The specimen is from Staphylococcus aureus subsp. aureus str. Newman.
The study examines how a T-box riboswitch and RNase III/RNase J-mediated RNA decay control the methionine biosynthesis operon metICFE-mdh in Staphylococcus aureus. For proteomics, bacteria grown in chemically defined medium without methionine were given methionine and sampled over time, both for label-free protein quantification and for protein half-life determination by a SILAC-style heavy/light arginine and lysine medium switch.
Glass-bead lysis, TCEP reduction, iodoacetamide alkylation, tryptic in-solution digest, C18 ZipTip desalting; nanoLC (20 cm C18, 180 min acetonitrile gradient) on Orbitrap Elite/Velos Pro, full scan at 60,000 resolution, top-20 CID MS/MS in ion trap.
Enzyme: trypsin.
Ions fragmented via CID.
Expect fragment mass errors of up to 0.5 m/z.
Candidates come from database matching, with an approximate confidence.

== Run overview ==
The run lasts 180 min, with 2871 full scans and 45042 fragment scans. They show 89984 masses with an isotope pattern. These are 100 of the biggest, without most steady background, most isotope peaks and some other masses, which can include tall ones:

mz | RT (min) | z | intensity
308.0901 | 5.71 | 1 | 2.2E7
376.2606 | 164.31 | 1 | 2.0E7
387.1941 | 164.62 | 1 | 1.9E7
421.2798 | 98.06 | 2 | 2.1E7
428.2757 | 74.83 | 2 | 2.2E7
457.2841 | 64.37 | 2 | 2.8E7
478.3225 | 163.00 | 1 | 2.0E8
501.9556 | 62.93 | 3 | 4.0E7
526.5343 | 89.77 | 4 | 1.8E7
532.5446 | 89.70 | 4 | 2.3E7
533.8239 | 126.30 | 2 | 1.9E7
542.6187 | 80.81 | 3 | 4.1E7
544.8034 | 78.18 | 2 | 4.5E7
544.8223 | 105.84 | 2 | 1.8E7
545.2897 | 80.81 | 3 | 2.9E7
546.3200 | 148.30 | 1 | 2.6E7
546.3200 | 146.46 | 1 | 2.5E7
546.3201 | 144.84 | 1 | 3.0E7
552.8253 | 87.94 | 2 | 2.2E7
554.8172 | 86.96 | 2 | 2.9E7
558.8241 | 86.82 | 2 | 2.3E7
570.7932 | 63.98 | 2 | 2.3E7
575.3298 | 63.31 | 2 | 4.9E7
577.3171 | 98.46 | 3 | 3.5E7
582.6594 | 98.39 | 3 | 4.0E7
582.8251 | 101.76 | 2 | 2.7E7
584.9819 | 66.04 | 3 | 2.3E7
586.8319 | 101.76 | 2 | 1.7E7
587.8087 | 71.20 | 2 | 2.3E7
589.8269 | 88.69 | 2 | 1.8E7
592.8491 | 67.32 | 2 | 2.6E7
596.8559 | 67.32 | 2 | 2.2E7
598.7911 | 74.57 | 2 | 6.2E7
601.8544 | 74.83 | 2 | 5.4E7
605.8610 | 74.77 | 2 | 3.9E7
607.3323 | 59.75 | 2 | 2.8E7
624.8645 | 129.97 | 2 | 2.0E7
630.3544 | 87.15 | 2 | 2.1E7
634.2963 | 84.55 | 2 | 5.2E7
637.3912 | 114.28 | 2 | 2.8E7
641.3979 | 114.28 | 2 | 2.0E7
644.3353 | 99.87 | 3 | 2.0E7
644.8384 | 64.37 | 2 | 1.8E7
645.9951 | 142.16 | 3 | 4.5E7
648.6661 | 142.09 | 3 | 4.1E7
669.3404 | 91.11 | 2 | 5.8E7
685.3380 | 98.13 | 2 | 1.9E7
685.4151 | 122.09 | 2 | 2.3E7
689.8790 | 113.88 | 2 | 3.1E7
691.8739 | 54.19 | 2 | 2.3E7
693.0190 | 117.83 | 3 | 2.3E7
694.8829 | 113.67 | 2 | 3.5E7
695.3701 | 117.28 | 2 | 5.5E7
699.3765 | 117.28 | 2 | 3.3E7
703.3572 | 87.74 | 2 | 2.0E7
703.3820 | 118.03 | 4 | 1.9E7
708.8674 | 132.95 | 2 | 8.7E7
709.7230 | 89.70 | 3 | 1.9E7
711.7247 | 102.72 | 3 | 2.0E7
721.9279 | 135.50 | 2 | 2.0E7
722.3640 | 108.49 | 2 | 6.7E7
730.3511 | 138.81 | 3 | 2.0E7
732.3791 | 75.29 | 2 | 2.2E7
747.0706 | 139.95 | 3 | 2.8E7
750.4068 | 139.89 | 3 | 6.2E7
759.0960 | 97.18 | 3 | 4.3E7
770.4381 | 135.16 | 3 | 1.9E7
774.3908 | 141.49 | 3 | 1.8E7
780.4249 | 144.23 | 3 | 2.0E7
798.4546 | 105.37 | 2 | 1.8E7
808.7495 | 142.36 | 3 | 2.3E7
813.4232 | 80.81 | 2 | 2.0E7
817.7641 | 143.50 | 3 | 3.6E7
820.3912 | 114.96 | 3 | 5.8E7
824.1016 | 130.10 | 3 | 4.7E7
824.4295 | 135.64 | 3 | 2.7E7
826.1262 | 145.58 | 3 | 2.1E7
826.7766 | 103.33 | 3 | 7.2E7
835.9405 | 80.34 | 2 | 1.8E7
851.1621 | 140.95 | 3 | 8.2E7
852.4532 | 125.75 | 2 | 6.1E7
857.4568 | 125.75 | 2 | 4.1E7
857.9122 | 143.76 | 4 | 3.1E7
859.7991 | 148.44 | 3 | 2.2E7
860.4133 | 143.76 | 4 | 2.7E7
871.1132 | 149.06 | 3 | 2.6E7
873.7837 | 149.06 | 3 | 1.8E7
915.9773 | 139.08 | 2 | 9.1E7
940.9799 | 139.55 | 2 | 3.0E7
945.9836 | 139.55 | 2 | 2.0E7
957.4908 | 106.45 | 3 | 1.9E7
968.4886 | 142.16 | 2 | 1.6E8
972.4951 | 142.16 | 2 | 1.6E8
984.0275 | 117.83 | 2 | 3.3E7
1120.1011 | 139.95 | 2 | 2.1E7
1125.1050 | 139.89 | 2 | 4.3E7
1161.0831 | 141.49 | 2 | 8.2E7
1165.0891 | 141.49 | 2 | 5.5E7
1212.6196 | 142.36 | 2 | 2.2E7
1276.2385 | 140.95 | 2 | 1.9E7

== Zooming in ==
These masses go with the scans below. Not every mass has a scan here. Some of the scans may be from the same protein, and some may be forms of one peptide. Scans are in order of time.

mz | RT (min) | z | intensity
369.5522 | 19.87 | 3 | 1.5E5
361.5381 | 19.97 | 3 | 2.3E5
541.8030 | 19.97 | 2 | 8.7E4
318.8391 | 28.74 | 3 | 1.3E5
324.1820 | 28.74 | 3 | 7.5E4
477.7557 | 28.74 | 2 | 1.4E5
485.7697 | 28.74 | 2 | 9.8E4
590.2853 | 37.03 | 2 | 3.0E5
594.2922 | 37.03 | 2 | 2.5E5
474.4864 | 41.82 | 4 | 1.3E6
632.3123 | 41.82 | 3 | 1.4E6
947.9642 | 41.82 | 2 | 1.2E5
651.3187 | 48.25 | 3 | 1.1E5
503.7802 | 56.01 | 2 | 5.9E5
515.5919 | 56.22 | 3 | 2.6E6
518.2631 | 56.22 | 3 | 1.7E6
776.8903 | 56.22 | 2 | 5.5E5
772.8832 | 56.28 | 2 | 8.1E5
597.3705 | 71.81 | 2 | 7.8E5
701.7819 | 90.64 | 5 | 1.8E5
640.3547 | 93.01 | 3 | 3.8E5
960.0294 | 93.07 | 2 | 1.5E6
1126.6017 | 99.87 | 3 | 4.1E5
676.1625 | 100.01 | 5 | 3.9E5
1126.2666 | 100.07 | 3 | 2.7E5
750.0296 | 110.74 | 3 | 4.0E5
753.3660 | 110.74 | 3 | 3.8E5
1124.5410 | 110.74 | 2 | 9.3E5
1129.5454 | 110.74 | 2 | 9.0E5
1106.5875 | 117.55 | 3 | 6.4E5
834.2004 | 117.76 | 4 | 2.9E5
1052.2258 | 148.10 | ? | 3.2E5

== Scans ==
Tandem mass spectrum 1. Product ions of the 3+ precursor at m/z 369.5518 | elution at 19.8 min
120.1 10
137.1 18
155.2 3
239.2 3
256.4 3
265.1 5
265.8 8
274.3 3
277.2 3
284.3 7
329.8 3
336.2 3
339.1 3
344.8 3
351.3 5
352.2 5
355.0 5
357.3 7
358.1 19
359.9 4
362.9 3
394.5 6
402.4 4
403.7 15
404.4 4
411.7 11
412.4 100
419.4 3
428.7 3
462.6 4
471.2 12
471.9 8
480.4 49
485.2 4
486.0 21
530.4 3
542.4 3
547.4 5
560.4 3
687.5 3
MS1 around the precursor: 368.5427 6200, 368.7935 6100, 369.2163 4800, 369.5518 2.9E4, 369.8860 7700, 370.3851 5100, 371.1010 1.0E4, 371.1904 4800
Match: FK(+8)FEQQK(+8)K(+8) (99%)
Peak annotations: imm. F (120.1); y(1)-H2O (137.1); y(1) (155.2); b(2) (284.3); b(5)^2 (344.8); y(6)-H2O^2 or y(6)-NH3^2 (403.7); y(6)^2 (412.4); y(3) (419.4); y(7)-H2O^2 (471.2); y(7)^2 (480.4); y(4) (547.4); b(4) (560.4)

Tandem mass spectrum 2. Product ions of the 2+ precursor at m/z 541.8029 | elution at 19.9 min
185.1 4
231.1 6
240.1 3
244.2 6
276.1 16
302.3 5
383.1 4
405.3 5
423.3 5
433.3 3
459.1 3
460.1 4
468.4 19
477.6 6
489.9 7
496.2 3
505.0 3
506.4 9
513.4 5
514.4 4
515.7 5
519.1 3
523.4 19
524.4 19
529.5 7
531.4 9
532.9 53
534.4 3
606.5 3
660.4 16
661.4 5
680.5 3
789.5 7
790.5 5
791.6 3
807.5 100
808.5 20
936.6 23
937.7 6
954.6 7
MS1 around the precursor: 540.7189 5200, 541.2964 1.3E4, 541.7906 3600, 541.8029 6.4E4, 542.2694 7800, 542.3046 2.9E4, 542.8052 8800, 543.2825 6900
Match: FKFEQQKK (99%)
Peak annotations: b(2) (276.1); b(3)-H2O (405.3); b(3) (423.3); y(7)^2 (468.4); y(4)-H2O (513.4); y(4) (531.4); prec-H2O^2 (532.9); b(4)-H2O (534.4); y(5) (660.4); y(5) iso1 (661.4); b(5) (680.5); y(6)-H2O (789.5); y(6) (807.5); b(6) (808.5); b(7) (936.6); b(7) iso1 (937.7)

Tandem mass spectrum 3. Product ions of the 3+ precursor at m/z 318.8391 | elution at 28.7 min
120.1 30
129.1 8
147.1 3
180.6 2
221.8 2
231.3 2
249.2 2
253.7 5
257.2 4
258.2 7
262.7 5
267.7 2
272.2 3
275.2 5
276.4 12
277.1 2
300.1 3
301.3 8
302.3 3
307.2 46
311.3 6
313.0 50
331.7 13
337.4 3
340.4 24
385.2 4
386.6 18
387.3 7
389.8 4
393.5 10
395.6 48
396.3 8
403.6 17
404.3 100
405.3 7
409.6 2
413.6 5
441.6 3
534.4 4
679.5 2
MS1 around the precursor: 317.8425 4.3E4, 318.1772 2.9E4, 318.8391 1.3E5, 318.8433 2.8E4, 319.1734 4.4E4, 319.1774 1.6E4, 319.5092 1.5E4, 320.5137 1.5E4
Compared with scan 2, the neutral mass is about 128.10 Da lighter. The peaks in common include that scan's b(2). Moved by the same mass, divided by the ion's charge: scan 2's y(4) to 403.6 (y(3) here), y(6) to 679.5 (y(5) here), y(7)^2 to 404.3 (y(6)^2 here).
Match: FKFEQQK (95%)
Peak annotations: imm. F (120.1); b(2) (276.4); prec-H2O^3 (313.0); y(5)^2 (340.4); a(3) or y(6)-H2O^2 (395.6); y(3) (403.6); y(6)^2 (404.3); y(5) (679.5)

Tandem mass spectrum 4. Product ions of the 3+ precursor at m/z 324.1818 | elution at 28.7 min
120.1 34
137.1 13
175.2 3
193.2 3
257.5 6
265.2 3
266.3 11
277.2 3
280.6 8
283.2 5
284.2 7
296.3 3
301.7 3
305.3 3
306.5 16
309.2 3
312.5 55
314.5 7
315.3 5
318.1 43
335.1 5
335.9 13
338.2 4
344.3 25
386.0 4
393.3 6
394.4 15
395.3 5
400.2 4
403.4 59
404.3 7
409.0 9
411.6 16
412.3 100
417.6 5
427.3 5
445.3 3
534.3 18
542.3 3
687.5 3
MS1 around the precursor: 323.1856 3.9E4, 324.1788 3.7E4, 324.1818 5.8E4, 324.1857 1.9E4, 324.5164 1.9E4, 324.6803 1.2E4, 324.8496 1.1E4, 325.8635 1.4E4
Relative to scan 1, the neutral mass is about 136.11 Da lighter. Shared peaks include scan 1's b(2). Moved by the same mass, divided by the ion's charge: scan 1's y(3) to 283.2 (y(2) here), y(6)^2 to 344.3 (y(5)^2 here), y(7)^2 to 412.3 (y(6)^2 here).
Match: FK(+8)FEQQK(+8) (98%)
Peak annotations: imm. F (120.1); y(1)-H2O (137.1); y(2)-H2O (265.2); b(2)-H2O or y(2)-NH3 (266.3); b(4)^2 (280.6); y(2) (283.2); b(2) (284.2); prec-H2O^3 (318.1); b(5)-H2O^2 or y(5)-NH3^2 (335.9); y(5)^2 (344.3); y(3)-H2O (393.3); a(3) or y(6)-H2O^2 (403.4); b(6)^2 (409.0); y(6)^2 (412.3); b(4)-H2O (542.3); y(5) (687.5)

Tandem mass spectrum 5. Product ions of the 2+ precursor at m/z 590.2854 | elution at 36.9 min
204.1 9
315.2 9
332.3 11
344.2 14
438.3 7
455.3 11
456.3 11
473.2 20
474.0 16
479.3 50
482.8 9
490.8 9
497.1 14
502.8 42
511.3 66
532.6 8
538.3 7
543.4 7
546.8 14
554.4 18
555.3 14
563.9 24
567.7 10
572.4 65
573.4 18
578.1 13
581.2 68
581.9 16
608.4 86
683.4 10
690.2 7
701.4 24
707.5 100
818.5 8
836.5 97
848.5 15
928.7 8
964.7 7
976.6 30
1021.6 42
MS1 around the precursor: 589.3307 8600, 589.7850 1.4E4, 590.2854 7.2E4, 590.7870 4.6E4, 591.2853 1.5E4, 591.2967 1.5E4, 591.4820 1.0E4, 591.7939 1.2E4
Match: SAGQEVEFQGK (99%)
Peak annotations: y(2) (204.1); y(3)-NH3 (315.2); y(3) (332.3); b(4) (344.2); b(5)-H2O (455.3); b(5) (473.2); y(8)-H2O^2 (474.0); y(4) (479.3); y(8)^2 (482.8); y(9)^2 (511.3); y(10)^2 (546.8); b(6)-H2O (554.4); b(6) (572.4); b(6) iso1 (573.4); prec-H2O^2 (581.2); y(5) (608.4); b(7)-H2O (683.4); b(7) (701.4); y(6) (707.5); y(7)-H2O (818.5); y(7) (836.5); b(8) (848.5); y(8) (964.7); b(9) (976.6); y(9) (1021.6)

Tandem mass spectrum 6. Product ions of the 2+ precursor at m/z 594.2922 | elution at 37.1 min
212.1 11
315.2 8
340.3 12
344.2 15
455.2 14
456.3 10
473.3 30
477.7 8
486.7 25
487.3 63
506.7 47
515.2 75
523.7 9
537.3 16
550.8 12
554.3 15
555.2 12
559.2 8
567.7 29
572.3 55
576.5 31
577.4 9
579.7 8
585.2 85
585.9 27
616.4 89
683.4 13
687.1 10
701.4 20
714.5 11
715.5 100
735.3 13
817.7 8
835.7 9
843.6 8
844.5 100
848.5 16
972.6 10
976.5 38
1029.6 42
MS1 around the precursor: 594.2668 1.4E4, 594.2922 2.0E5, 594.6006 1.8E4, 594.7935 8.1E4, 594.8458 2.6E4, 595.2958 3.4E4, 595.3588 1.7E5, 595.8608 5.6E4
Relative to scan 5, the neutral mass is about 8.01 Da heavier. Shared peaks include scan 5's b(4), b(5), b(6), b(7), b(8) and b(9). Shifted by that mass: scan 5's y(2) to 212.1, y(3) to 340.3, y(4) to 487.3, y(5) to 616.4, y(6) to 715.5.
Match: SAGQEVEFQGK(+8) (99%)
Peak annotations: y(2) (212.1); y(3) (340.3); b(4) (344.2); b(5)-H2O (455.2); b(5) (473.3); y(4) (487.3); y(9)^2 (515.2); y(10)^2 (550.8); b(6)-H2O (554.3); b(6) (572.3); prec-H2O^2 (585.2); y(5) (616.4); b(7)-H2O (683.4); b(7) (701.4); y(6) (715.5); y(7) (844.5); b(8) (848.5); y(8) (972.6); b(9) (976.5); y(9) (1029.6)

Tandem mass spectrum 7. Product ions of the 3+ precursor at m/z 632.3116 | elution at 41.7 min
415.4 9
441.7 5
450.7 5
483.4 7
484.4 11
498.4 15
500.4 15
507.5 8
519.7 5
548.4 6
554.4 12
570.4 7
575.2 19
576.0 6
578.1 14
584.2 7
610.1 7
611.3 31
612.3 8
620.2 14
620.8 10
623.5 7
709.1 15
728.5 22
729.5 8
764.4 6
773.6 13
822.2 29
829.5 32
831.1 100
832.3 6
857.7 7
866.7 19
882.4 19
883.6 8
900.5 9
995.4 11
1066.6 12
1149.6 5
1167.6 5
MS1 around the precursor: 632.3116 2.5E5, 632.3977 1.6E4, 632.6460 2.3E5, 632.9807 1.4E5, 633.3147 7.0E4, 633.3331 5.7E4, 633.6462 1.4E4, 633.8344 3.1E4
Match: YADEC(cam)KDIATVEQKPK (99%)
Peak annotations: y(7)^2 (415.4); y(8)^2 (450.7); y(4)-NH3 (483.4); b(8)^2 (498.4); y(4) (500.4); y(9)^2 (507.5); y(14)^3 (554.4); b(10)-H2O^2 (575.2); b(10)^2 (584.2); y(5)-H2O or a(5) (611.3); y(12)^2 (709.1); y(6) (728.5); y(6) iso1 (729.5); y(13)-H2O^2 (764.4); y(13)^2 (773.6); y(14)-H2O^2 (822.2); y(7) (829.5); y(14)^2 (831.1); y(15)^2 (866.7); b(7) (882.4); b(7) iso1 (883.6); y(8) (900.5); b(8) (995.4); b(9) (1066.6); b(10)-H2O (1149.6); b(10) (1167.6)

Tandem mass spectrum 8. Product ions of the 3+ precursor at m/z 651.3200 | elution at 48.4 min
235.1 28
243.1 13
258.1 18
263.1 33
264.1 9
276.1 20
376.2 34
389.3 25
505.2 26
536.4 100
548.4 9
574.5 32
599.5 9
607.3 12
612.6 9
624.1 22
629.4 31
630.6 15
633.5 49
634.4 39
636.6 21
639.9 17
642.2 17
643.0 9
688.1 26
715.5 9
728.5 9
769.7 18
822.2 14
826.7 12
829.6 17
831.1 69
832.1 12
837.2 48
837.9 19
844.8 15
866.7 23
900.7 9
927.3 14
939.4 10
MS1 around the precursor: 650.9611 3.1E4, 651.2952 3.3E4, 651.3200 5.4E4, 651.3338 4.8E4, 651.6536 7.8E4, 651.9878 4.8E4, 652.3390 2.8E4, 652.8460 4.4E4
Compared with scan 7, this peptide measures about 57.03 Da heavier. Shared peaks include that scan's y(6), y(7), y(8), y(14)^2 and y(15)^2. Shifted by that mass: scan 7's b(7) to 939.4.
Match: (cam)-YADEC(cam)KDIATVEQKPK (85%) or none of these (15%)
Peak annotations: b(3)-H2O (389.3); b(4) (536.4); y(5) (629.4); y(6) (728.5); y(7) (829.6); y(14)^2 (831.1); y(15)^2 (866.7); y(8) (900.7); b(7) (939.4)

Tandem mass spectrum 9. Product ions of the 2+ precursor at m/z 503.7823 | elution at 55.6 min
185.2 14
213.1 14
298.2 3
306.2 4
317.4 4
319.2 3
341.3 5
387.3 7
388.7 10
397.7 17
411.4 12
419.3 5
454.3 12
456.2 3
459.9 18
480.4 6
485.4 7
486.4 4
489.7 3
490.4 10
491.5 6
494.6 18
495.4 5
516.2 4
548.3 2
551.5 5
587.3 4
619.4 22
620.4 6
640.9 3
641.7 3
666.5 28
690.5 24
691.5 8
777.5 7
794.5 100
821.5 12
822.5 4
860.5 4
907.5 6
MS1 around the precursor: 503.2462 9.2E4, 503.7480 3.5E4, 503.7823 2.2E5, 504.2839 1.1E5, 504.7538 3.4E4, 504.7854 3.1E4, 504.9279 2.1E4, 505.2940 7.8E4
Match: VLQDAYGLK (99%)
Peak annotations: a(2) (185.2); b(2) (213.1); y(3) (317.4); b(3) (341.3); y(7)^2 (397.7); y(8)^2 (454.3); y(4) (480.4); y(5) (551.5); y(6) (666.5); b(6) (690.5); b(6) iso1 (691.5); y(7)-NH3 (777.5); y(7) (794.5); b(8) (860.5); y(8) (907.5)

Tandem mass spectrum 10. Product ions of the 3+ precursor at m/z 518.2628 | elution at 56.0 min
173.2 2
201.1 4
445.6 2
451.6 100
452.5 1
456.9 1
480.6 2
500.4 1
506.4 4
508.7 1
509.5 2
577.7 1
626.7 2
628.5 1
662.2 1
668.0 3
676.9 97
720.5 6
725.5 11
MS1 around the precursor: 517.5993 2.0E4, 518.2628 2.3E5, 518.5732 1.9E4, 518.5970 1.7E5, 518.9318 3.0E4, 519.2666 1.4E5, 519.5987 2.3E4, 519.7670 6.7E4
Match: LSPTIEEHDFQTK(+8) (90%)
Peak annotations: b(2) (201.1); y(11)^3 (451.6); y(11)-H2O^2 (668.0); y(11)^2 (676.9); y(12)^2 (720.5)

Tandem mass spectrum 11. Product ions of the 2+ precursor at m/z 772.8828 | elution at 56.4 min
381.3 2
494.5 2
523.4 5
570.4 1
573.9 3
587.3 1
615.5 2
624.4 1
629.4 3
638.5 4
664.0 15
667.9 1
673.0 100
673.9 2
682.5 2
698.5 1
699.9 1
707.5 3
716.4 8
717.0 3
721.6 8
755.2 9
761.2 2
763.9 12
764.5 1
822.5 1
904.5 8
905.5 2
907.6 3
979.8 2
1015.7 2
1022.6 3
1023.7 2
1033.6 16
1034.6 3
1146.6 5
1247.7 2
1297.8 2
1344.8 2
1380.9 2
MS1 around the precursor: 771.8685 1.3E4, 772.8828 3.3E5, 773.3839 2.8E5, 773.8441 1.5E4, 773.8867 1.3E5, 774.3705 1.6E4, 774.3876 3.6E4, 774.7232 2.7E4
Match: LSPTIEEHDFQTK (99%)
Peak annotations: b(4)-H2O (381.3); y(4) (523.4); y(9)^2 (573.9); y(10)-H2O^2 (615.5); y(5) (638.5); y(11)-H2O^2 (664.0); y(11)^2 (673.0); y(12)-H2O^2 (707.5); y(12)^2 (716.4); prec-H2O^2 (763.9); y(7) (904.5); y(7) iso1 (905.5); b(8) (907.6); b(9) (1022.6); b(9) iso1 (1023.7); y(8) (1033.6); y(8) iso1 (1034.6); y(9) (1146.6); b(11) (1297.8)

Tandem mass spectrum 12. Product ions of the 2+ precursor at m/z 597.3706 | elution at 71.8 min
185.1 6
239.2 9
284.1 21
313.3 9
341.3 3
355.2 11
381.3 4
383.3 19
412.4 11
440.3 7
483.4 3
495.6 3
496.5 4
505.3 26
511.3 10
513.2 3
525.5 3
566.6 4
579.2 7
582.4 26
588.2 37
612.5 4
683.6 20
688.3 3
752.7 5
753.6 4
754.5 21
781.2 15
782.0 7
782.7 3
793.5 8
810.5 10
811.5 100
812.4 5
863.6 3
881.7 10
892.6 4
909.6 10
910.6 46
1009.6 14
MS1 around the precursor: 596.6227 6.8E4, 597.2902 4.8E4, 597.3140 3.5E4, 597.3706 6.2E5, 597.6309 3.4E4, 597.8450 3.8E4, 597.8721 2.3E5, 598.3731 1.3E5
Match: LAVVGATGLVGTK(+8) (99%)
Peak annotations: b(2) (185.1); y(2)-NH3 (239.2); b(3) (284.1); y(3) (313.3); a(4) (355.2); b(4) (383.3); y(4) or a(5) (412.4); b(5) (440.3); a(6) (483.4); y(11)^2 (505.3); b(6) (511.3); y(5) (525.5); y(6) (582.4); prec-H2O^2 (588.2); b(7) (612.5); y(7) (683.6); y(8) (754.5); b(9) (782.7); y(9)-H2O (793.5); y(9) (811.5); y(9) iso1 (812.4); b(10)-H2O (863.6); b(10) (881.7); y(10)-H2O (892.6); y(10) (910.6); y(11) (1009.6)

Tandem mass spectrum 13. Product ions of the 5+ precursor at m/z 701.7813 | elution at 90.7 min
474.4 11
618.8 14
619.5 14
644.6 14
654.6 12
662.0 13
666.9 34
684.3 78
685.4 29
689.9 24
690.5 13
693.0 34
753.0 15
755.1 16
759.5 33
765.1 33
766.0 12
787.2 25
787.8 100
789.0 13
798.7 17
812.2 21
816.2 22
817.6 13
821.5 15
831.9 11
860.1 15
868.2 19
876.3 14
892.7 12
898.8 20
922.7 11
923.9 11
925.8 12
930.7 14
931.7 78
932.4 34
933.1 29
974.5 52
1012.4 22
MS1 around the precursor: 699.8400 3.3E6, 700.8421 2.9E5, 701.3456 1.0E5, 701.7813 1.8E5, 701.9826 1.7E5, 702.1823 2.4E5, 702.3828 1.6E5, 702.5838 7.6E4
Match: KHQKPTQLNPEGGILETEAAIHVSNVQLLDPK (90%)
Peak annotations: b(5) (619.5); y(14)^2 or b(21)^3 (753.0); b(14)^2 (765.1); y(15)^2 (817.6); b(15)^2 (821.5); y(16)^2 (868.2); b(26)^3 (931.7); y(17)^2 (932.4); b(27)^3 (974.5)

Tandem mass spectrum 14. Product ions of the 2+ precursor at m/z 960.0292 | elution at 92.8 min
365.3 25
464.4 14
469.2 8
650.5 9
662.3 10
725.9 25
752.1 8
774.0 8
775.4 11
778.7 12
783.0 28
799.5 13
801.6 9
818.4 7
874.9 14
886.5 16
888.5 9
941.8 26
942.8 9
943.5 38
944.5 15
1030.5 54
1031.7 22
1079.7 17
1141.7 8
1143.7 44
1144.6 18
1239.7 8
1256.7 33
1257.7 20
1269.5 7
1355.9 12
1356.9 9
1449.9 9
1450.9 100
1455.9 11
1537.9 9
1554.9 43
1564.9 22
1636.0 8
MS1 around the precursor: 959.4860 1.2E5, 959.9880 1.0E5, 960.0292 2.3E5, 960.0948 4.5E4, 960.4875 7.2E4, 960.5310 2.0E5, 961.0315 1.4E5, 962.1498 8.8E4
Match: GIIANPNC(cam)STIQSVVPLK(+8) (99%)
Peak annotations: y(3) (365.3); y(4) (464.4); b(5) (469.2); y(6) (650.5); b(7)-H2O (662.3); y(13)^2 (725.9); y(14)-H2O^2 (774.0); y(7) (778.7); y(14)^2 (783.0); y(15)^2 (818.4); y(16)^2 (874.9); y(10) (1079.7); b(11) (1141.7); y(11) (1239.7); y(13) (1450.9); b(14) (1455.9); b(15)-NH3 (1537.9); b(15) (1554.9); y(14) (1564.9); y(15) (1636.0)

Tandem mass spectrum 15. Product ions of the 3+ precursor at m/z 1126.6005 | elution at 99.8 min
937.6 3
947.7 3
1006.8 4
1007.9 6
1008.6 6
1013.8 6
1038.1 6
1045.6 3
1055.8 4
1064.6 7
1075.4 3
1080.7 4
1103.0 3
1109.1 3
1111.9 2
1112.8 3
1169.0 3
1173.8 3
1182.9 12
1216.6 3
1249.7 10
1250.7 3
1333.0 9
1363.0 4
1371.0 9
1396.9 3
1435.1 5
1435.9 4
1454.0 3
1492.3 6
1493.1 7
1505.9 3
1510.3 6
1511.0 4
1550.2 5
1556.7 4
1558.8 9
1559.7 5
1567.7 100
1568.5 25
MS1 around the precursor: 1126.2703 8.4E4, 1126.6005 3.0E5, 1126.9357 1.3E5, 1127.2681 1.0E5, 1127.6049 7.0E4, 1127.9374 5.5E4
Match: HQKPTQLNPEGGILETEAAIHVSNVQLLDPK with an M+1 precursor (80%) or none of these (20%)
Peak annotations: b(8) (947.7); y(9) (1013.8); y(10) (1112.8); b(10) (1173.8); b(22)^2 (1182.9); y(11) (1249.7); y(11) iso1 (1250.7); b(25)^2 (1333.0); y(12) (1363.0); b(26)^2 (1396.9); b(29)-H2O^2 or b(29)-NH3^2 (1558.8); b(29)^2 (1567.7)

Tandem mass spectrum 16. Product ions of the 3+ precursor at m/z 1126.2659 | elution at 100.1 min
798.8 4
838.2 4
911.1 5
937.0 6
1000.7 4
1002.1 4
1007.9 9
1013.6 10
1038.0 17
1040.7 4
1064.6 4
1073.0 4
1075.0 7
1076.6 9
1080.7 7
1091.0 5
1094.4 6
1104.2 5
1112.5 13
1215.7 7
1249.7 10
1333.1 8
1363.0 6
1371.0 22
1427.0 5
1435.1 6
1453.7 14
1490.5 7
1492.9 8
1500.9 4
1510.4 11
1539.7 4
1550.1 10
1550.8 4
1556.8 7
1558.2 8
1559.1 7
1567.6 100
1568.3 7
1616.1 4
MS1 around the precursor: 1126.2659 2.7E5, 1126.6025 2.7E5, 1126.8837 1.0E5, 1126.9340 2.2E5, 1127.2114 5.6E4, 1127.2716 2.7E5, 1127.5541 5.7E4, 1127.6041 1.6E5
Match: HQKPTQLNPEGGILETEAAIHVSNVQLLDPK (90%)
Peak annotations: b(17)^2 (937.0); b(19)^2 (1007.9); y(9) (1013.6); y(29)^3 (1038.0); b(20)^2 (1064.6); y(10) (1112.5); y(23)^2 (1215.7); y(11) (1249.7); b(25)^2 (1333.1); b(27)^2 (1453.7); b(28)-H2O^2 (1500.9); b(29)^2 (1567.6)

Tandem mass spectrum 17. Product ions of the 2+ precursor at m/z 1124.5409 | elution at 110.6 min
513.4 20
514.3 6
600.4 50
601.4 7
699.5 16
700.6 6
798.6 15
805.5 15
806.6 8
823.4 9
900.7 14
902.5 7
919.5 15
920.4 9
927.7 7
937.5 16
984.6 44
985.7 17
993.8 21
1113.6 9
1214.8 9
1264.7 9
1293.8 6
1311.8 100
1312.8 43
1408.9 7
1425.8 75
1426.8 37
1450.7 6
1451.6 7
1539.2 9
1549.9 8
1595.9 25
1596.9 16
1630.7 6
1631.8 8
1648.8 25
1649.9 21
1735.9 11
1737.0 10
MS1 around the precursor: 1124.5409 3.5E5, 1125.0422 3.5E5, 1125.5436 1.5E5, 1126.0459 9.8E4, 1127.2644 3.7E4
Match: MMGEGFGINPTEGEVVSPIAGR (99%)
Peak annotations: y(5) (513.4); y(5) iso1 (514.3); y(6) (600.4); y(6) iso1 (601.4); y(7) (699.5); y(7) iso1 (700.6); y(8) or y(16)^2 (798.6); b(8)-H2O (805.5); b(8)-H2O iso1 (806.6); b(8) (823.4); y(18)^2 (900.7); b(9)-H2O (919.5); y(9) (927.7); b(9) (937.5); y(10) (984.6); y(10) iso1 (985.7); y(20)^2 (993.8); y(11) (1113.6); y(12) (1214.8); b(12) (1264.7); y(13)-H2O (1293.8); y(13) (1311.8); y(13) iso1 (1312.8); y(14)-NH3 (1408.9); y(14) (1425.8); y(14) iso1 (1426.8); b(14) (1450.7); b(15) (1549.9); y(16) (1595.9); y(16) iso1 (1596.9); b(16)-H2O (1630.7); b(16)-NH3 (1631.8); b(16) (1648.8); b(16) iso1 (1649.9); b(17) (1735.9); b(17) iso1 (1737.0)

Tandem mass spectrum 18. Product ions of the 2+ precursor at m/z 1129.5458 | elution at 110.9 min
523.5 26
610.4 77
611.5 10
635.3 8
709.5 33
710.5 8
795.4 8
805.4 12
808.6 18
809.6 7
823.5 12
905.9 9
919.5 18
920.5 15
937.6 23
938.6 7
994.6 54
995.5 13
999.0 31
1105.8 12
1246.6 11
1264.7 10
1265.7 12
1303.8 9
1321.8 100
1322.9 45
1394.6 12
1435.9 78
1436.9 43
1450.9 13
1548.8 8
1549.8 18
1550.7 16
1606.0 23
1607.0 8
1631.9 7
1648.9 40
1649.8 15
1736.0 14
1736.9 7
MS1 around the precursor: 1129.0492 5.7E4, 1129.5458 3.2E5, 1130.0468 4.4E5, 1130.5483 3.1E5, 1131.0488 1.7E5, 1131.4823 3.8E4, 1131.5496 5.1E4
Relative to scan 17, this peptide measures about 10.01 Da heavier. The peaks in common include that scan's b(8), b(12), b(14), b(15), b(16) and b(17). Moved by the same mass: that scan's y(5) to 523.5, y(6) to 610.4, y(7) to 709.5, y(10) to 994.6, y(13) to 1321.8.
Match: MMGEGFGINPTEGEVVSPIAGR(+10) (99%)
Peak annotations: y(5) (523.5); y(6) (610.4); y(6) iso1 (611.5); b(6)-H2O (635.3); y(7) (709.5); a(8) (795.4); b(8)-H2O (805.4); y(8) (808.6); y(8) iso1 (809.6); b(8) (823.5); y(18)^2 (905.9); b(9)-H2O (919.5); b(9) or y(9) (937.6); y(10) (994.6); y(10) iso1 (995.5); y(20)^2 (999.0); y(11)-H2O (1105.8); b(12)-H2O (1246.6); b(12) (1264.7); y(13)-H2O (1303.8); y(13) (1321.8); y(13) iso1 (1322.9); y(14) (1435.9); y(14) iso1 (1436.9); b(14) (1450.9); y(15) (1548.8); b(15) (1549.8); b(15) iso1 (1550.7); y(16) (1606.0); y(16) iso1 (1607.0); b(16)-NH3 (1631.9); b(16) (1648.9); b(16) iso1 (1649.8); b(17) (1736.0); b(17) iso1 (1736.9)

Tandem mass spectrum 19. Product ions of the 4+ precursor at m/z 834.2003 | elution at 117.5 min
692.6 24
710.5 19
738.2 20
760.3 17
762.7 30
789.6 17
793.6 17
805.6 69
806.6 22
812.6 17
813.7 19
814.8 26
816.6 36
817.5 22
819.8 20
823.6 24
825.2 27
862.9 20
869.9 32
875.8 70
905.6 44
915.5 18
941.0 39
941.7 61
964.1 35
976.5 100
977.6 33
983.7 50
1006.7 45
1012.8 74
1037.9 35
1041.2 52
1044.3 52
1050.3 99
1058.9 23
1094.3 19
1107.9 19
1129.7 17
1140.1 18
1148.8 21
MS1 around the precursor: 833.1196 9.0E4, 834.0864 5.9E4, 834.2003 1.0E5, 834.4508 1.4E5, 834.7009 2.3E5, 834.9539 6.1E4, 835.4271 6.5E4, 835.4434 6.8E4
Match: SVISPIIITNTDQAASINIYDENAVIK(+8)GETK(+8) (90%)
Peak annotations: b(7) (710.5); y(14)^2 or b(8)-H2O (805.6); b(8) (823.6); b(17)^2 (862.9); y(24)^3 (875.8); y(16)^2 (905.6); y(17)^2 (941.0); y(18)^2 or b(19)^2 (976.5); y(21)^2 (1148.8)

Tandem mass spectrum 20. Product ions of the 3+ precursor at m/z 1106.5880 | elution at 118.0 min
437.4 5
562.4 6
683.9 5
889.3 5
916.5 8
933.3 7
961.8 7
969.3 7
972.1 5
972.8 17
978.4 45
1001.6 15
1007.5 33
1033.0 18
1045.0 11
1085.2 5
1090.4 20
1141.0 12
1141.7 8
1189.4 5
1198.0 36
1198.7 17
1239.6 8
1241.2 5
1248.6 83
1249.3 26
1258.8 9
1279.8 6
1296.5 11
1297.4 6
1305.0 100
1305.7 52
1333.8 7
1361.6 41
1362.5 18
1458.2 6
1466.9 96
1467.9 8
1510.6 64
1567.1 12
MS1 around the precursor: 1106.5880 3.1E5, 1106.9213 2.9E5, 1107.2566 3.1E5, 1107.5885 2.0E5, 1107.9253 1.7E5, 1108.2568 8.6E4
Match: SVISPIIITNTDQAASINIYDENAVIKGETK (90%)
Peak annotations: y(5) (562.4); y(12)^2 (683.9); y(17)^2 (933.3); y(19)^2 (1033.0); y(29)^3 (1045.0); y(20)^2 (1090.4); y(21)^2 (1141.0); y(22)^2 (1198.0); y(23)^2 (1248.6); y(24)^2 (1305.0); y(25)^2 (1361.6)

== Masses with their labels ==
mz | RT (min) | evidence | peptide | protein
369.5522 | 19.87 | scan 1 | FK(+8)FEQQK(+8)K(+8) | infC
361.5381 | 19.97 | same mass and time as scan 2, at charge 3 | FKFEQQKK | infC
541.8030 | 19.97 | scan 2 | FKFEQQKK | infC
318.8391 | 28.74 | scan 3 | FKFEQQK | infC
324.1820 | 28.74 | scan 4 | FK(+8)FEQQK(+8) | infC
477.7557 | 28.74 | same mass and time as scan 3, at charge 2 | FKFEQQK | infC
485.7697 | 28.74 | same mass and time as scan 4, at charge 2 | FK(+8)FEQQK(+8) | infC
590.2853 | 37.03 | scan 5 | SAGQEVEFQGK | asd
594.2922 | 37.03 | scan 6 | SAGQEVEFQGK(+8) | asd
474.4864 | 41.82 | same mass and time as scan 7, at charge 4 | YADEC(cam)KDIATVEQKPK | infC
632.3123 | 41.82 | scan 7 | YADEC(cam)KDIATVEQKPK | infC
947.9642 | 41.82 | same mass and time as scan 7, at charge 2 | YADEC(cam)KDIATVEQKPK | infC
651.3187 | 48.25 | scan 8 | (cam)-YADEC(cam)KDIATVEQKPK | infC
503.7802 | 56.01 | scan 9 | VLQDAYGLK | asd
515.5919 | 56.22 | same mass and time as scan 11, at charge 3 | LSPTIEEHDFQTK | infC
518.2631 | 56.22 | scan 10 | LSPTIEEHDFQTK(+8) | infC
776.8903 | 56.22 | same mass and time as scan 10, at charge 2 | LSPTIEEHDFQTK(+8) | infC
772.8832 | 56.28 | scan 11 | LSPTIEEHDFQTK | infC
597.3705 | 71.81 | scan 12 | LAVVGATGLVGTK(+8) | asd
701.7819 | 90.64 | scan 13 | KHQKPTQLNPEGGILETEAAIHVSNVQLLDPK | rplX
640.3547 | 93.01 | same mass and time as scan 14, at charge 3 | GIIANPNC(cam)STIQSVVPLK(+8) | asd
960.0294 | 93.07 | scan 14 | GIIANPNC(cam)STIQSVVPLK(+8) | asd
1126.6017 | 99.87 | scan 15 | HQKPTQLNPEGGILETEAAIHVSNVQLLDPK with an M+1 precursor (uncertain) | rplX, if the peptide is right
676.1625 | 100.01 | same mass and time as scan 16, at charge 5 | HQKPTQLNPEGGILETEAAIHVSNVQLLDPK | rplX
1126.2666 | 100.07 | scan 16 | HQKPTQLNPEGGILETEAAIHVSNVQLLDPK | rplX
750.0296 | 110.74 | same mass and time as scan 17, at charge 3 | MMGEGFGINPTEGEVVSPIAGR | crr
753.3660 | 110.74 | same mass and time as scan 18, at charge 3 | MMGEGFGINPTEGEVVSPIAGR(+10) | crr
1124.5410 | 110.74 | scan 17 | MMGEGFGINPTEGEVVSPIAGR | crr
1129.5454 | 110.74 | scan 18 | MMGEGFGINPTEGEVVSPIAGR(+10) | crr
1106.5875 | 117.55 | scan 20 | SVISPIIITNTDQAASINIYDENAVIKGETK | crr
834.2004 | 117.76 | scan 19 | SVISPIIITNTDQAASINIYDENAVIK(+8)GETK(+8) | crr
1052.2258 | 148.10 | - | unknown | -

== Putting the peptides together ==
- Scans 1, 2, 3, 4, 7, 8, 10 and 11: 4 peptides of Translation initiation factor IF-3 (infC, A6QHL4). These scans cover residues 69-76, 94-106 and 144-159 of its 175 residues.
- Scans 5, 6, 9, 12 and 14: 4 peptides of Aspartate-semialdehyde dehydrogenase (asd, A0A0H3KGC8). These scans cover residues 4-16, 39-49 and 119-145 of its 329 residues.
- Scans 13 and 16: 2 peptides of Large ribosomal subunit protein uL24 (rplX, A6QJ81). These scans cover residues 43-74 of its 105 residues. Scan 15 may belong here too.
- Scans 17, 18, 19 and 20: 2 peptides of PTS system glucose-specific EIIA component (crr, Q93P61). These scans cover residues 41-62 and 129-159 of its 166 residues.